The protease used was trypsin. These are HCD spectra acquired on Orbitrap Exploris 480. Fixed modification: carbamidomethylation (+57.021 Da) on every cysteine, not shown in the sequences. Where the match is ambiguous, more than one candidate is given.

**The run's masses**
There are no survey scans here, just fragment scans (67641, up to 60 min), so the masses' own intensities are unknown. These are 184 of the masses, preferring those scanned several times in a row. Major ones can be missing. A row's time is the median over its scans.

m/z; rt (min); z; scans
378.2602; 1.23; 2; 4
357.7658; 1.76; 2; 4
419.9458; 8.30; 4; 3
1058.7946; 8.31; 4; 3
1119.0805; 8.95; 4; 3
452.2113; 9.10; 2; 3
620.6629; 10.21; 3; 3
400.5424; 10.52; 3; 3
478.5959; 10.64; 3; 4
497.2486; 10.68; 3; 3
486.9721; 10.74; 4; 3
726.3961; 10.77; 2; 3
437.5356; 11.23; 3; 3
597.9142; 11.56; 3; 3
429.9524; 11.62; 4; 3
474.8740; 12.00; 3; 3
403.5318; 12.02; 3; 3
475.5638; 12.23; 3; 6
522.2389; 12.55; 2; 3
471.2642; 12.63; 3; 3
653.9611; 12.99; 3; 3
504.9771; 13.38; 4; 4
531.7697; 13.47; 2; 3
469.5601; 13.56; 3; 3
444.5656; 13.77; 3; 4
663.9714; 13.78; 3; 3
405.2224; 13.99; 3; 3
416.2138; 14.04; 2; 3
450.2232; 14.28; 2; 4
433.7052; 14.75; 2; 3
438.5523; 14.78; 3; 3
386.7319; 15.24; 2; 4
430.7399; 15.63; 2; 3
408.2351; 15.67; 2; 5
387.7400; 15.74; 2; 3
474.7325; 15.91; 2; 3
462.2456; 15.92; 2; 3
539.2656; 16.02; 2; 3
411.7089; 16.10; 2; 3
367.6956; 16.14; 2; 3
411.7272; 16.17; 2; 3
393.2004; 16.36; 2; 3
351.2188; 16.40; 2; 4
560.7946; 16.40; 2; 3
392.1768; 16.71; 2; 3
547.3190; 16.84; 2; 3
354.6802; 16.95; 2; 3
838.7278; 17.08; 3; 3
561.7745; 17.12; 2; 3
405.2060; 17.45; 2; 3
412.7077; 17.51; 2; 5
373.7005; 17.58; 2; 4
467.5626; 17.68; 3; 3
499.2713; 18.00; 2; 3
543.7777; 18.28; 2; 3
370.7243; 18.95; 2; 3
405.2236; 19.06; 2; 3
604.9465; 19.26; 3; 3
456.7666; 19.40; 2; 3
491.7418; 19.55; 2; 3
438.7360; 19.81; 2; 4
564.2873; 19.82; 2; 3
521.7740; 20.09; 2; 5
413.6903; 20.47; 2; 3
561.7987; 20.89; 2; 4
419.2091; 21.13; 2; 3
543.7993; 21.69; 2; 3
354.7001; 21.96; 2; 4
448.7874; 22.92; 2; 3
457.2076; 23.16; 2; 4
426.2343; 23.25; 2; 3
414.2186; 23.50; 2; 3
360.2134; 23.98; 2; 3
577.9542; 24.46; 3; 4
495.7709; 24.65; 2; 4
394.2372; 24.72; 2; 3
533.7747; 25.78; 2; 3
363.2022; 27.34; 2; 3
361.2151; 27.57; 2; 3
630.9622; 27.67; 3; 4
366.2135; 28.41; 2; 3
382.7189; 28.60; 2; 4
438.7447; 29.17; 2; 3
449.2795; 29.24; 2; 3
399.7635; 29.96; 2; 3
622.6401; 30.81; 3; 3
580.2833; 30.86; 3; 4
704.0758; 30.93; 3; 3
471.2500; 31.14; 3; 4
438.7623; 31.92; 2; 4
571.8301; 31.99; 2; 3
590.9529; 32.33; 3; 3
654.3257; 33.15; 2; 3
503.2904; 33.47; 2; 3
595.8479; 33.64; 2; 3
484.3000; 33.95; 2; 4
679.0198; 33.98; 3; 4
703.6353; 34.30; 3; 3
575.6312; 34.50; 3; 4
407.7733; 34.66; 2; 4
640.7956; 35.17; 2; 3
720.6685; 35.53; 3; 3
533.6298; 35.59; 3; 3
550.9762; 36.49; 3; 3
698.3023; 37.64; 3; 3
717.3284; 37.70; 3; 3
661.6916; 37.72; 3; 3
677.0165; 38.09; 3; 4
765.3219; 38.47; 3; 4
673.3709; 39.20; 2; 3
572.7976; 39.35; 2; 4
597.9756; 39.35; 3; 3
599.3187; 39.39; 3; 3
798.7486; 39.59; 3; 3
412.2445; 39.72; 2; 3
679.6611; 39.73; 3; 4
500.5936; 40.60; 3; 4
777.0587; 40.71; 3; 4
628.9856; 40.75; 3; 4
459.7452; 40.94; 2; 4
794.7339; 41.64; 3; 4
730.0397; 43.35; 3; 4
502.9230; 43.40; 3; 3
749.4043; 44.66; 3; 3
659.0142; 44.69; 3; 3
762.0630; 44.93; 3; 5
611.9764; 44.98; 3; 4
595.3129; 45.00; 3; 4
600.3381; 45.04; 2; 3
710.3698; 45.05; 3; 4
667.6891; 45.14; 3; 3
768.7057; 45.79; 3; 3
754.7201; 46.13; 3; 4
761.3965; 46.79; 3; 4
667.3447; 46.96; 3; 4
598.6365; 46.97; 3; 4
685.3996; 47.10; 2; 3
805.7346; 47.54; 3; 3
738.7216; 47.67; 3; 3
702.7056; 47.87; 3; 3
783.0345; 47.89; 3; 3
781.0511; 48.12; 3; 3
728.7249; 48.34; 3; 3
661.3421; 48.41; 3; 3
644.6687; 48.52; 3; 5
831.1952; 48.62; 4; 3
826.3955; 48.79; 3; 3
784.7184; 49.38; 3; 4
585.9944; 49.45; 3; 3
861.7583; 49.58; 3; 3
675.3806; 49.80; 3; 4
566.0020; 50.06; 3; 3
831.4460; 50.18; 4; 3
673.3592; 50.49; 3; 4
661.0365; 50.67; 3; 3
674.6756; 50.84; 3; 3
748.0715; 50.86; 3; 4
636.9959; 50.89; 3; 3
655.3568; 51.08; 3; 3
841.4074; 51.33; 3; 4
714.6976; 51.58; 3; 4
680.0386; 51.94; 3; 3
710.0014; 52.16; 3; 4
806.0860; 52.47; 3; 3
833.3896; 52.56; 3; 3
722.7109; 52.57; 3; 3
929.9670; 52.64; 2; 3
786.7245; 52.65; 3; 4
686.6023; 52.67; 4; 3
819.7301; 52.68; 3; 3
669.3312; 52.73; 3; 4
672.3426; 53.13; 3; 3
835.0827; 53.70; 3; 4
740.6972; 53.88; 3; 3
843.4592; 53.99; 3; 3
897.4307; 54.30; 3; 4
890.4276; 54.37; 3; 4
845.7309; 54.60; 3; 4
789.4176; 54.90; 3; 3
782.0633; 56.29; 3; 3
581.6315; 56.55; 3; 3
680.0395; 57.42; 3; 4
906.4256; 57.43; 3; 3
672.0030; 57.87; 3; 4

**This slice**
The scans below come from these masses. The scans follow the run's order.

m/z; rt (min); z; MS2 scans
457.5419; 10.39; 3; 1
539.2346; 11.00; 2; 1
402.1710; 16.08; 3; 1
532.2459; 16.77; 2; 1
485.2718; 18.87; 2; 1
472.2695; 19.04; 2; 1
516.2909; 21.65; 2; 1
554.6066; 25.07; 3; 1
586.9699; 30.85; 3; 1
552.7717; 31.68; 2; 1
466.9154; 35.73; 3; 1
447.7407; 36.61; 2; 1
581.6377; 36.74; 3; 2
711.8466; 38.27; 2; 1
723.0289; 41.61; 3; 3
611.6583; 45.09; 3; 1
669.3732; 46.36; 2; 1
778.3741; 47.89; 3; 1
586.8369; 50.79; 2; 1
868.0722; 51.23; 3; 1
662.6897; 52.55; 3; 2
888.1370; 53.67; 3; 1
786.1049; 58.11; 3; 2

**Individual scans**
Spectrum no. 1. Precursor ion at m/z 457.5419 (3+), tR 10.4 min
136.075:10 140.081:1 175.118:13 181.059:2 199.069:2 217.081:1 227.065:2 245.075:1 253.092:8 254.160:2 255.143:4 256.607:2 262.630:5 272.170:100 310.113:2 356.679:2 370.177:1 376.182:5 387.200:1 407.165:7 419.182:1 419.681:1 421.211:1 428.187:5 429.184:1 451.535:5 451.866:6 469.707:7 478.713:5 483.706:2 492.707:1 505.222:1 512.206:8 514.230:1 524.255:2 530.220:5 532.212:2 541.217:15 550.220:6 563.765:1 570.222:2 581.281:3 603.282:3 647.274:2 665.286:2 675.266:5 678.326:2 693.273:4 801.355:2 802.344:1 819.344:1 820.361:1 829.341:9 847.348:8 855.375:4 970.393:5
Marked peaks: none
Likeliest peptide: not identified

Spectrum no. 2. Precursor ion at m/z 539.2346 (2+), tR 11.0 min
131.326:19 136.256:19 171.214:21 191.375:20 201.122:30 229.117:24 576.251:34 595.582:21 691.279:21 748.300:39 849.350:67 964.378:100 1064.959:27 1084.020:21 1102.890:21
Marked peaks: 201.122 (a2+); 229.117 (b2+); 576.251 (y5+); 691.279 (y6+); 748.300 (y7+); 849.350 (y8+); 964.378 (y9+)
Likeliest peptide: IDTGDCSGPR, probability 99%

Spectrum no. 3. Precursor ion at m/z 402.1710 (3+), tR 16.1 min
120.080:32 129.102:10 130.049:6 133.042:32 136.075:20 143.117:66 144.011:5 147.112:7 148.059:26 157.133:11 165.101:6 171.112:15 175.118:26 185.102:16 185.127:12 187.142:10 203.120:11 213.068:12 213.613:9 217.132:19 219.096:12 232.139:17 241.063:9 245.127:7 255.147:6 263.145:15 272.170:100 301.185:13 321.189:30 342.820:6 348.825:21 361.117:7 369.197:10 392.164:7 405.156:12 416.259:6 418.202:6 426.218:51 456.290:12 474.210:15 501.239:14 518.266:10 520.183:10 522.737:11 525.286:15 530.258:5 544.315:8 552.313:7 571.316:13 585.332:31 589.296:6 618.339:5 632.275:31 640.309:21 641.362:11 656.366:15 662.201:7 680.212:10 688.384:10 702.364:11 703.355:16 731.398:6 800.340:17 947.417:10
Marked peaks: 120.080 (imm F); 133.042 (a1+); 175.118 (y1+); 185.102 (y3++); 213.613 (y4++); 232.139 (y2+); 263.145 (y5++); 348.825 (y9+++); 369.197 (y3+); 392.164 (y7-NH3++); 405.156 (b3+); 426.218 (y4+); 474.210 (y8++); 520.183 (int(PFCD)); 522.737 (y9++); 525.286 (y5+); 640.309 (y6+); 662.201 (b5-H2O+); 680.212 (b5+); 800.340 (y7+); 947.417 (y8+)
Likeliest peptide: CPFCDVGHGR, probability 99%

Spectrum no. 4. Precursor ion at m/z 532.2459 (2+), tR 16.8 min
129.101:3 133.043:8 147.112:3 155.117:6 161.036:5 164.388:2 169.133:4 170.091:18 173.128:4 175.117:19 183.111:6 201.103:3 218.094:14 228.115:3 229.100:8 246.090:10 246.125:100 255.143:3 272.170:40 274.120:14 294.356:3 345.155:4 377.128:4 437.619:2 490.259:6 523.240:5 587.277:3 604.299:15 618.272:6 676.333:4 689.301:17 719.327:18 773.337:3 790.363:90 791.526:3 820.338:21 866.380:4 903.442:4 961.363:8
Marked peaks: 133.043 (a1+); 175.117 (y1+); 246.125 (a2+); 274.120 (b2+); 345.155 (b3+); 490.259 (y4+); 523.240 (precursor-H2O++); 587.277 (y5-NH3+); 604.299 (y5+); 719.327 (y6+); 773.337 (y7-NH3+); 790.363 (y7+); 903.442 (y8+)
Likeliest peptide: CIADNSLDR, probability 99%

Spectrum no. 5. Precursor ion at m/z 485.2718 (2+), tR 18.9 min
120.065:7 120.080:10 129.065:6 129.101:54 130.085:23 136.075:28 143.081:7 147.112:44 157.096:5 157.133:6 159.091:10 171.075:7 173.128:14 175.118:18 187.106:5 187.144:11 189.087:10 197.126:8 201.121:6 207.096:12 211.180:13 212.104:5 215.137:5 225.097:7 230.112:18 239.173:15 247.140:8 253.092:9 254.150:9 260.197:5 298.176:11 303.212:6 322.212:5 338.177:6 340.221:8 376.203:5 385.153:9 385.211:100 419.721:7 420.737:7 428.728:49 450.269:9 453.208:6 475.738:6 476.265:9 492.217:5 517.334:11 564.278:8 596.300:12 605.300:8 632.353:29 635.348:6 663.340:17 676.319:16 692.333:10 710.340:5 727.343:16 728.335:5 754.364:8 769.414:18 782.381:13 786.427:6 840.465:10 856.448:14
Marked peaks: 129.101 (y1-H2O+); 130.085 (y1-NH3+); 147.112 (y1+); 173.128 (a2+); 201.121 (b2+); 225.097 (int(SH)); 253.092 (int(HD)); 260.197 (y2+); 338.177 (b3+); 376.203 (y7-H2O++); 385.211 (y7++); 419.721 (y8-H2O++); 428.728 (y8++); 453.208 (b4+); 476.265 (precursor-H2O++); 517.334 (y5+); 605.300 (b6-H2O+); 632.353 (y6+); 692.333 (b7-H2O+); 710.340 (b7+); 769.414 (y7+); 856.448 (y8+)
Likeliest peptide: LSHDLGSLK, probability 90%

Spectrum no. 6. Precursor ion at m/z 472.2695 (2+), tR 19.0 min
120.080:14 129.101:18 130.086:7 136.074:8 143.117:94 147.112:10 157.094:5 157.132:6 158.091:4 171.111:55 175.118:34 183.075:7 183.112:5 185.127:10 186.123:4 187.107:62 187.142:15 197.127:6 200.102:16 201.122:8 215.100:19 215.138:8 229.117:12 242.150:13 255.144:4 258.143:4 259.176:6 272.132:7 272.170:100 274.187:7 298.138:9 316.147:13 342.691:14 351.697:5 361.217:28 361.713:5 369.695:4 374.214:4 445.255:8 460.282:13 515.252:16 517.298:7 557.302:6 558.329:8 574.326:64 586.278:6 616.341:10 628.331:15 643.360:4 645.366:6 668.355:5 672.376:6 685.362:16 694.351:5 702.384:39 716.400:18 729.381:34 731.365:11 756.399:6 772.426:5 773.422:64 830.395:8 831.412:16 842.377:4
Marked peaks: 143.117 (a2+); 157.132 (int(LA-CO)); 158.091 (y1-NH3+); 171.111 (b2+); 175.118 (y1+); 185.127 (int(LA)); 187.107 (int(VS)); 200.102 (int(AQ)); 242.150 (b3+); 274.187 (y2+); 342.691 (y6-H2O++); 351.697 (y6++); 361.217 (y3+); 460.282 (y4+); 557.302 (y5-NH3+); 574.326 (y5+); 685.362 (y6-NH3+); 702.384 (y6+); 756.399 (y7-NH3+); 773.422 (y7+)
Likeliest peptide: GLAQNVSVR, probability 98%

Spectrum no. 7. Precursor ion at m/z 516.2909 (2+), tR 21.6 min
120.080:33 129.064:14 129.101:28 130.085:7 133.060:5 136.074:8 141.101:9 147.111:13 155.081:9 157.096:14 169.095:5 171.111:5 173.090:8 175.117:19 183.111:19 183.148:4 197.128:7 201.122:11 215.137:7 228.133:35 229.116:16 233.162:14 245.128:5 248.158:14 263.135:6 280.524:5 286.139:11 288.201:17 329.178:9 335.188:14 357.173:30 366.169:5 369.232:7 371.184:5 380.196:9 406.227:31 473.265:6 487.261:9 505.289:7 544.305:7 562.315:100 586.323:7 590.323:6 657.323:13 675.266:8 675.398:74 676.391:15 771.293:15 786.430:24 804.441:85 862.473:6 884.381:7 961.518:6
Marked peaks: 129.064 (b2+); 129.101 (y1-H2O+); 130.085 (y1-NH3+); 147.111 (y1+); 157.096 (int(GV)); 171.111 (int(IG)); 201.122 (int(VE-CO)); 228.133 (b3+); 229.116 (int(VE)); 248.158 (y2+); 286.139 (int(GVE)); 329.178 (a4+); 335.188 (y3+); 357.173 (b4+); 406.227 (y4+); 505.289 (y5+); 544.305 (y6-H2O+); 562.315 (y6+); 675.398 (y7+); 786.430 (y8-H2O+); 804.441 (y8+)
Likeliest peptide: AGVEIGVASTK, probability 99%

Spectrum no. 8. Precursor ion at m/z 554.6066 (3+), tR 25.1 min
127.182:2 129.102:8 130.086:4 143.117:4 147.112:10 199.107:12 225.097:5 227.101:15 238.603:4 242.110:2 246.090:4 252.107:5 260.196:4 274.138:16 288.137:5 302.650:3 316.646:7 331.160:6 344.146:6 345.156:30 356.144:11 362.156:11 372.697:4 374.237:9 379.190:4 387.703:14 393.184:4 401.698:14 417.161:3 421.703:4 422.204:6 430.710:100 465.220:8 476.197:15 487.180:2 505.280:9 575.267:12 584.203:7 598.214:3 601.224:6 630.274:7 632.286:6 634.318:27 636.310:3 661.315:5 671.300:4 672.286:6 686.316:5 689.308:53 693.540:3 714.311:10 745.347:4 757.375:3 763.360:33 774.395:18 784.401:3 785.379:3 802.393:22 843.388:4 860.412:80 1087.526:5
Marked peaks: 129.102 (y1-H2O+); 130.086 (y1-NH3+); 147.112 (y1+); 199.107 (int(PE-CO)); 225.097 (b2+); 227.101 (int(PE)); 238.603 (b4++); 246.090 (int(MN)); 252.107 (int(HN)); 260.196 (y2+); 288.137 (b5++); 316.646 (b6++); 344.146 (b3-H2O+); 345.156 (b7++); 356.144 (int(PEE)); 362.156 (b3+); 374.237 (y3+); 393.184 (b8-NH3++); 401.698 (b8++); 421.703 (y7-H2O++); 430.710 (y7++); 476.197 (b4+); 487.180 (int(PEEM)); 505.280 (y4+); 575.267 (b5+); 601.224 (int(PEEMN)); 632.286 (b6+); 634.318 (y5+); 661.315 (a7+); 671.300 (b7-H2O+); 672.286 (b7-NH3+); 689.308 (b7+); 714.311 (int(PEEMNL)); 745.347 (y6-H2O+); 763.360 (y6+); 774.395 (a8+); 802.393 (b8+); 843.388 (y7-NH3+); 860.412 (y7+)
Likeliest peptide: SHHNVGGLPEEMNLK, probability 99%

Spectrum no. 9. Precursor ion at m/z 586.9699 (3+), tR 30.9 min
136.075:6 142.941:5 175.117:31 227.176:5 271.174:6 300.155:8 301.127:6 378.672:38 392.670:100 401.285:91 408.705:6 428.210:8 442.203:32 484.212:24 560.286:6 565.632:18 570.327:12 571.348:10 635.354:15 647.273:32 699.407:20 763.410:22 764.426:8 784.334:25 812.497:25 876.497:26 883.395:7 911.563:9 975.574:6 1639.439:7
Marked peaks: 136.075 (imm Y); 175.117 (y1+); 271.174 (y2-NH3+); 301.127 (int(YH)); 392.670 (b6++); 442.203 (b7++); 484.212 (b4+); 565.632 (precursor-CH4SO+++); 635.354 (y5+); 647.273 (b5+); 699.407 (y6-CH4SO+); 763.410 (y6+); 784.334 (b6+); 812.497 (y7-CH4SO+); 876.497 (y7+); 883.395 (b7+); 911.563 (y8-CH4SO+); 975.574 (y8+)
Likeliest peptide: DRPDYHVIQTVM[+15.9949]LR, probability 99%

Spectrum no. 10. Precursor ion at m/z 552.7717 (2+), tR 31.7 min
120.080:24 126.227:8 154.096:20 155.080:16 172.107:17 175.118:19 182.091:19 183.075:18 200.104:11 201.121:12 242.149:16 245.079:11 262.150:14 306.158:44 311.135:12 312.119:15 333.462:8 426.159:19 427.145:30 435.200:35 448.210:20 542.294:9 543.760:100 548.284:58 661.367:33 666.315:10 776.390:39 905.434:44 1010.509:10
Marked peaks: 172.107 (a2+); 175.118 (y1+); 182.091 (b2-H2O+); 183.075 (b2-NH3+); 200.104 (b2+); 306.158 (y2+); 311.135 (b3-H2O+); 312.119 (b3-NH3+); 426.159 (b4-H2O+); 427.145 (b4-NH3+); 435.200 (y3+); 543.760 (precursor-H2O++); 548.284 (y4+); 661.367 (y5+); 776.390 (y6+); 905.434 (y7+)
Likeliest peptide: QAEDILEMR, probability 99%

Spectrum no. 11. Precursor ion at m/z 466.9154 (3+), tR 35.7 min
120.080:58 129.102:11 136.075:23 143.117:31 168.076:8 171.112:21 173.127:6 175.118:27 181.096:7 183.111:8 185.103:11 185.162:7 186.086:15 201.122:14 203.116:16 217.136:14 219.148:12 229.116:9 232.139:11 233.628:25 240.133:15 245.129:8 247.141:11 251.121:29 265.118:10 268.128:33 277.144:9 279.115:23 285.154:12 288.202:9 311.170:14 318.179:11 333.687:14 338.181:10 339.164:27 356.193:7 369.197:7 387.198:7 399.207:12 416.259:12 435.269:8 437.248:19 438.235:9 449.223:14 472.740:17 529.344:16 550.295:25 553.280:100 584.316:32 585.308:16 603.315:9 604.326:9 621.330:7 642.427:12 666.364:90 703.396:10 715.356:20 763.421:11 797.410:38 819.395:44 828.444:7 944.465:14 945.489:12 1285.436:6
Marked peaks: 120.080 (imm F); 143.117 (int(VA-CO)); 168.076 (b2-H2O+); 171.112 (int(VA)); 173.127 (int(LS-CO)); 175.118 (y1+); 183.111 (int(LS-H2O)); 185.103 (y3++); 186.086 (b2+); 201.122 (int(LS)); 217.136 (int(ML-CO)); 219.148 (int(VF-CO)); 232.139 (y2+); 233.628 (y4++); 245.129 (int(ML)); 247.141 (int(VF)); 251.121 (int(FM-CO)); 268.128 (b3-NH3+); 277.144 (y5++); 279.115 (int(FM)); 285.154 (b3+); 318.179 (int(AVF)); 333.687 (y6++); 338.181 (b4-H2O+); 339.164 (b4-NH3+); 356.193 (b4+); 369.197 (y3+); 399.207 (y7++); 437.248 (b5-H2O+); 438.235 (b5-NH3+); 449.223 (y4-NH3+); 472.740 (y8++); 553.280 (y5+); 584.316 (b6-H2O+); 666.364 (y6+); 715.356 (b7-H2O+); 797.410 (y7+); 828.444 (b8-H2O+); 944.465 (y8+)
Likeliest peptide: QGVAVFMLSPHGR, probability 99%

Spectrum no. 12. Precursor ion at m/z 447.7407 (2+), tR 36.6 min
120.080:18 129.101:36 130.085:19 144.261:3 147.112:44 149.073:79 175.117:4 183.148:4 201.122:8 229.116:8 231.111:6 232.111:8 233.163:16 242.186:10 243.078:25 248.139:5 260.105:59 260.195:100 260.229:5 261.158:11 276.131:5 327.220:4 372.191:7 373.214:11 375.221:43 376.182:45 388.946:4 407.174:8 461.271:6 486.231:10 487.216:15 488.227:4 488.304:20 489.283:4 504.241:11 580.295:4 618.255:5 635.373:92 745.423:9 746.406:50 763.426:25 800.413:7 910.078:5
Marked peaks: 120.080 (imm F); 129.101 (y1-H2O+); 130.085 (y1-NH3+); 147.112 (y1+); 201.122 (int(ID-CO)); 229.116 (int(ID)); 232.111 (a2+); 233.163 (int(FI-CO)); 242.186 (y2-H2O+); 243.078 (b2-NH3+); 248.139 (int(QF-CO)); 260.105 (b2+); 260.195 (y2+); 261.158 (int(FI)); 276.131 (int(QF)); 373.214 (y6-H2O++); 375.221 (y3+); 376.182 (int(FID)); 407.174 (b3+); 488.304 (y4+); 504.241 (int(QFID)); 618.255 (b5-NH3+); 635.373 (y5+); 745.423 (y6-H2O+); 746.406 (y6-NH3+); 763.426 (y6+)
Likeliest peptide: MQFIDLK, probability 99%

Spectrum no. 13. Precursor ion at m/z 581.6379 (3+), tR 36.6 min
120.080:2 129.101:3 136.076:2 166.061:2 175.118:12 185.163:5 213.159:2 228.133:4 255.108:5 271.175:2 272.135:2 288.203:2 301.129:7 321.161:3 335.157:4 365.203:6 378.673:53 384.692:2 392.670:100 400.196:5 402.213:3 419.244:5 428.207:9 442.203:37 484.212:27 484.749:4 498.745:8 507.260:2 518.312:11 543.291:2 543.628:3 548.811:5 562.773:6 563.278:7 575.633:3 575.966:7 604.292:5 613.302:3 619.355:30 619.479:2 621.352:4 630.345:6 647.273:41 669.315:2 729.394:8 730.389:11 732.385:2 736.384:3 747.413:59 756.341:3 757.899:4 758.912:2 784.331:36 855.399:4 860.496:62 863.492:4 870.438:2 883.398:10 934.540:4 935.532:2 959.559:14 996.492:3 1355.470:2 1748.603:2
Compared with scan 9, the neutral mass is about 16.00 Da lighter. The peaks in common include scan 9's b4+, b5+, b6+, b6++, b7+, b7++ and y1+. Shifted by that mass: that scan's y5+ to 619.355, y6+ to 747.413, y7+ to 860.496, y8+ to 959.559.
Marked peaks: 136.076 (imm Y); 175.118 (y1+); 185.163 (int(VI-CO)); 213.159 (int(VI)); 255.108 (b2-NH3+); 271.175 (y2-NH3+); 272.135 (b2+); 288.203 (y2+); 301.129 (int(YH)); 365.203 (y6-H2O++); 392.670 (b6++); 400.196 (int(YHV)); 402.213 (y3-NH3+); 419.244 (y3+); 442.203 (b7++); 484.212 (b4+); 498.745 (b8++); 518.312 (y4+); 543.291 (y13+++); 543.628 (y13+++ 13C); 548.811 (y9++); 562.773 (b9++); 563.278 (b9++ 13C); 575.633 (precursor-H2O+++); 604.292 (b10-H2O++); 613.302 (b10++); 619.355 (y5+); 630.345 (y10++); 647.273 (b5+); 730.389 (y6-NH3+); 736.384 (y12++); 747.413 (y6+); 756.341 (a6+); 784.331 (b6+); 855.399 (a7+); 860.496 (y7+); 883.398 (b7+); 959.559 (y8+)
Likeliest peptide: DRPDYHVIQTVMLR, probability 99%

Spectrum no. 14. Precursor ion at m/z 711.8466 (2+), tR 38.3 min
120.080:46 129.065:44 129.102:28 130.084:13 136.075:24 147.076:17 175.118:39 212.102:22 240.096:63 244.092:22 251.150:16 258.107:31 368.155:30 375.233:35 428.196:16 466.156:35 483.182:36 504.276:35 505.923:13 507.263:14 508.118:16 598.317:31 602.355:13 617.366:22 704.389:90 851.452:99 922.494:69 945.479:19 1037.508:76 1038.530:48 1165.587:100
Marked peaks: 120.080 (imm F); 175.118 (y1+); 240.096 (b2-H2O+); 244.092 (int(QD)); 258.107 (b2+); 368.155 (b3-H2O+); 375.233 (y3+); 483.182 (b4-H2O+); 504.276 (y4+); 617.366 (y5+); 704.389 (y6+); 851.452 (y7+); 922.494 (y8+); 1165.587 (y10+)
Likeliest peptide: EQQDAFSLESLR, probability 99%

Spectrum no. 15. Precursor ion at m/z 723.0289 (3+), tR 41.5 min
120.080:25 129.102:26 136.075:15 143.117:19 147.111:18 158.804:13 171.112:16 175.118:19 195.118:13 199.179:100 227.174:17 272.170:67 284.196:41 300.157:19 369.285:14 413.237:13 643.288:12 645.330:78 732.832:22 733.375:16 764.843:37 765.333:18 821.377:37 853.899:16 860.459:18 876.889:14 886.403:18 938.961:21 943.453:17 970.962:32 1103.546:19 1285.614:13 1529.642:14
Marked peaks: 120.080 (imm F); 136.075 (imm Y); 143.117 (int(IG-CO)); 171.112 (int(IG)); 175.118 (y1+); 199.179 (a2+); 227.174 (b2+); 272.170 (y2+); 284.196 (b3+); 413.237 (int(IGLE)); 643.288 (y10++); 645.330 (y5+); 732.832 (y13-CH4SO++); 764.843 (y13++); 821.377 (y14++); 860.459 (y7+); 876.889 (y15-H2O++); 970.962 (y17++)
Likeliest peptide: IIGLELGADDYM[+15.9949]SKPFEPR, probability 99%

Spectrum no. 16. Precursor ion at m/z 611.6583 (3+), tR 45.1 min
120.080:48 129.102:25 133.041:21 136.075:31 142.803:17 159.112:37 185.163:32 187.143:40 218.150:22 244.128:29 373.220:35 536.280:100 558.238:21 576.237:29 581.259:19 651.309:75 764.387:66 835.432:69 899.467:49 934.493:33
Marked peaks: 133.041 (imm C(cam)); 136.075 (imm Y); 159.112 (a2+); 373.220 (y3+); 536.280 (y4+); 558.238 (b5-H2O+); 576.237 (b5+); 651.309 (y5+); 764.387 (y6+); 835.432 (y7+); 899.467 (b8+); 934.493 (y8+)
Likeliest peptide: SVCQTPIIVALDYPTR, probability 90%

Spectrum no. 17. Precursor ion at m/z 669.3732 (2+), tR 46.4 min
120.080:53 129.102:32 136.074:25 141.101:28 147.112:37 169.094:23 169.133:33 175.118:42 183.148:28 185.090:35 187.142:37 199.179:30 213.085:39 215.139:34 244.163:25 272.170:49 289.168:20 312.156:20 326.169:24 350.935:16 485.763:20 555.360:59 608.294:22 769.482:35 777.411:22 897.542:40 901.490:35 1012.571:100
Marked peaks: 175.118 (y1+); 185.090 (a2+); 187.142 (int(TI-CO)); 213.085 (b2+); 215.139 (int(TI)); 272.170 (y2+); 326.169 (b3+); 555.360 (y5+); 769.482 (y7+); 897.542 (y8+); 1012.571 (y9+)
Likeliest peptide: DPLDQTIGLIPR, probability 99%

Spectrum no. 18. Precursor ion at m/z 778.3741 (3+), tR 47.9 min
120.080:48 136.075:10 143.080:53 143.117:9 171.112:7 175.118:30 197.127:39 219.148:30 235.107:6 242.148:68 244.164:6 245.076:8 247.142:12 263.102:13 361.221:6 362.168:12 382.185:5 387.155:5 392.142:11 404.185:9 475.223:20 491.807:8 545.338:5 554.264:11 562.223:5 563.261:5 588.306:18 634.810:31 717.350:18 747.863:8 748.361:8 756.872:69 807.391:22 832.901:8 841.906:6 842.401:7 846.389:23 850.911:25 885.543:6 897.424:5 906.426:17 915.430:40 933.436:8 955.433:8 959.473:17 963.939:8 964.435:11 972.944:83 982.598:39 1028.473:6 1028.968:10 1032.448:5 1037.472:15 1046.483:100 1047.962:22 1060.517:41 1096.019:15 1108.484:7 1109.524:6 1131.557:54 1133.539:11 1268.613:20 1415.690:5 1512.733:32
Marked peaks: 120.080 (imm F); 143.080 (b2+); 143.117 (int(AV-CO)); 171.112 (int(AV)); 175.118 (y1+); 219.148 (int(VF-CO)); 235.107 (int(FD-CO)); 242.148 (b3+); 245.076 (int(DE)); 247.142 (int(VF)); 263.102 (int(FD)); 362.168 (int(VFD)); 382.185 (int(PFH)); 392.142 (int(FDE)); 404.185 (y3+); 475.223 (y4+); 588.306 (y5+); 634.810 (y11++); 717.350 (y6+); 747.863 (y13-H2O++); 748.361 (y13-NH3++); 756.872 (y13++); 807.391 (y14++); 841.906 (y15-H2O++); 842.401 (y15-NH3++); 846.389 (y7+); 850.911 (y15++); 906.426 (y16-H2O++); 915.430 (y16++); 959.473 (y8+); 963.939 (y17-H2O++); 964.435 (y17-NH3++); 972.944 (y17++); 1037.472 (y18-H2O++); 1046.483 (y18++); 1060.517 (y9+); 1096.019 (y19++); 1131.557 (y10+); 1268.613 (y11+); 1415.690 (y12+); 1512.733 (y13+)
Likeliest peptide: AAVFDESTPFHATLEELANDR, probability 99%

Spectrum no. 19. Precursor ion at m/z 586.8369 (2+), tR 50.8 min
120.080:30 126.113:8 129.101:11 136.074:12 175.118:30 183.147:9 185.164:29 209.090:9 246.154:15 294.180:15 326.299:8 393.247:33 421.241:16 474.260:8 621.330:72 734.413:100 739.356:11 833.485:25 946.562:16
Marked peaks: 120.080 (imm F); 175.118 (y1+); 209.090 (b2-H2O+); 421.241 (b4-H2O+); 621.330 (y5+); 734.413 (y6+); 833.485 (y7+); 946.562 (y8+)
Likeliest peptide: EPLVLGLFER, probability 99%

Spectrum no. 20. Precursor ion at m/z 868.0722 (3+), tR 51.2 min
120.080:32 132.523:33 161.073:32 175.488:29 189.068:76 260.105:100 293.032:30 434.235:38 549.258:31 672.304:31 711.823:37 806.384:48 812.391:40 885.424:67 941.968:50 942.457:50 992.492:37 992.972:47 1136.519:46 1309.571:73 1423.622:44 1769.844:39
Marked peaks: 120.080 (imm F); 161.073 (a2+); 189.068 (b2+); 260.105 (b3+); 434.235 (y4+); 549.258 (y5+); 711.823 (y12++); 806.384 (y7+); 885.424 (y15++); 941.968 (y16++); 992.492 (y17++); 1136.519 (y19++); 1309.571 (y11+); 1769.844 (y15+)
Likeliest peptide: GMAACQTLFSILDMEQEKDTGTR, probability 99%

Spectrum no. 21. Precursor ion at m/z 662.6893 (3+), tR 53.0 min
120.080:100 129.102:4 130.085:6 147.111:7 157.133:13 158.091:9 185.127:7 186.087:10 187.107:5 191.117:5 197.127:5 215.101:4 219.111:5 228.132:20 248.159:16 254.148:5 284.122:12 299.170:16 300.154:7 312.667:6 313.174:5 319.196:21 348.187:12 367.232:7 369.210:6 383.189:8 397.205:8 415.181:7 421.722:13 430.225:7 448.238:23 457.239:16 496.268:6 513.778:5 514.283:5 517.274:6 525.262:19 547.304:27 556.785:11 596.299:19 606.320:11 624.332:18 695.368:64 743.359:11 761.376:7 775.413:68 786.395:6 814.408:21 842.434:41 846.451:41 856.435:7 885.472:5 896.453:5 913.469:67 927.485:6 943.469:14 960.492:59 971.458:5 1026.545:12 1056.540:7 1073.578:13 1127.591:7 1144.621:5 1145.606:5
Marked peaks: 120.080 (imm F); 129.102 (y1-H2O+); 130.085 (y1-NH3+); 147.111 (y1+); 157.133 (int(AL-CO)); 158.091 (int(NA-CO)); 185.127 (int(AL)); 186.087 (int(NA)); 187.107 (int(DV-CO)); 191.117 (int(AF-CO)); 197.127 (b2+); 215.101 (int(DV)); 219.111 (int(AF)); 228.132 (int(LN)); 248.159 (y2+); 284.122 (int(PAD)); 299.170 (int(ALN)); 300.154 (int(ADI)); 319.196 (y3+); 383.189 (b4+); 397.205 (int(PADI)); 415.181 (int(DVEA)); 430.225 (y4-H2O+); 448.238 (y4+); 496.268 (b5+); 525.262 (int(PADIQ)); 547.304 (y5+); 596.299 (int(PADIQA)); 606.320 (b6-H2O+); 624.332 (b6+); 695.368 (b7+); 775.413 (y7+); 842.434 (b8+); 846.451 (y8+); 885.472 (a9+); 896.453 (b9-NH3+); 913.469 (b9+); 943.469 (y9-NH3+); 960.492 (y9+); 1026.545 (b10+); 1056.540 (y10-NH3+); 1073.578 (y10+); 1127.591 (y11-NH3+); 1144.621 (y11+)
Likeliest peptide: VPADIQAFALNALDVEATK, probability 95%

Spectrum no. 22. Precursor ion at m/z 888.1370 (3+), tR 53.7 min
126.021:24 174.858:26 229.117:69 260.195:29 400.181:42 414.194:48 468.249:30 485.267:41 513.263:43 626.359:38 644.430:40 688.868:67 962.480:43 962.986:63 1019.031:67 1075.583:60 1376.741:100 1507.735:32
Marked peaks: 229.117 (b2+); 260.195 (y2+); 400.181 (int(DANV)); 414.194 (b4+); 485.267 (a5+); 513.263 (b5+); 626.359 (b6+); 644.430 (y6+); 688.868 (y13++); 962.480 (y18++); 962.986 (y18++ 13C); 1019.031 (y19++); 1075.583 (y20++); 1376.741 (y13+)
Likeliest peptide: LDANVLITDLSMPGDKYGDGITLIK, probability 90%

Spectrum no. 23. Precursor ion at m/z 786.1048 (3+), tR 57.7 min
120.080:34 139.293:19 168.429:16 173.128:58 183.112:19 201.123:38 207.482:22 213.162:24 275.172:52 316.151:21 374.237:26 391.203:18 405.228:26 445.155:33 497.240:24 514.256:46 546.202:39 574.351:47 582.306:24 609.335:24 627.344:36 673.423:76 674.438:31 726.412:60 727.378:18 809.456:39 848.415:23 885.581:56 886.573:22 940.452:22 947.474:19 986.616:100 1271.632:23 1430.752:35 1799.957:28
Marked peaks: 201.123 (y2-NH3+); 275.172 (y3+); 316.151 (int(TVD)); 374.237 (y4+); 445.155 (int(VDDD)); 497.240 (b6-NH3+); 514.256 (b6+); 574.351 (y6+); 609.335 (b7-H2O+); 627.344 (b7+); 673.423 (y7+); 726.412 (b8+); 809.456 (b9-H2O+); 885.581 (y9+); 986.616 (y10+); 1271.632 (b13+); 1430.752 (y14+)
Likeliest peptide: QASGAVLVTVDDDVTVLVTVVGAK, probability 90%

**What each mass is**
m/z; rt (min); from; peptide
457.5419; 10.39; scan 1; unknown
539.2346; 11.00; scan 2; IDTGDCSGPR
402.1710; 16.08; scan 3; CPFCDVGHGR
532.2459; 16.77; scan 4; CIADNSLDR
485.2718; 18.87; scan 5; LSHDLGSLK
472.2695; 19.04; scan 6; GLAQNVSVR
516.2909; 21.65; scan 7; AGVEIGVASTK
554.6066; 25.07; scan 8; SHHNVGGLPEEMNLK
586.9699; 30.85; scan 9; DRPDYHVIQTVM[+15.9949]LR
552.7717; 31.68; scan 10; QAEDILEMR
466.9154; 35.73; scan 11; QGVAVFMLSPHGR
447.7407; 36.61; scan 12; MQFIDLK
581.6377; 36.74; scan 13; DRPDYHVIQTVMLR
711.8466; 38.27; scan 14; EQQDAFSLESLR
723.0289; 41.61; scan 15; IIGLELGADDYM[+15.9949]SKPFEPR
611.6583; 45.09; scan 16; SVCQTPIIVALDYPTR
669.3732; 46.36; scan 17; DPLDQTIGLIPR
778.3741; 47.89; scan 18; AAVFDESTPFHATLEELANDR
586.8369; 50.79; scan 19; EPLVLGLFER
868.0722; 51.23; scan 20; GMAACQTLFSILDMEQEKDTGTR
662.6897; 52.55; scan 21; VPADIQAFALNALDVEATK
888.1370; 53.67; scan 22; LDANVLITDLSMPGDKYGDGITLIK
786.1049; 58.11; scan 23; QASGAVLVTVDDDVTVLVTVVGAK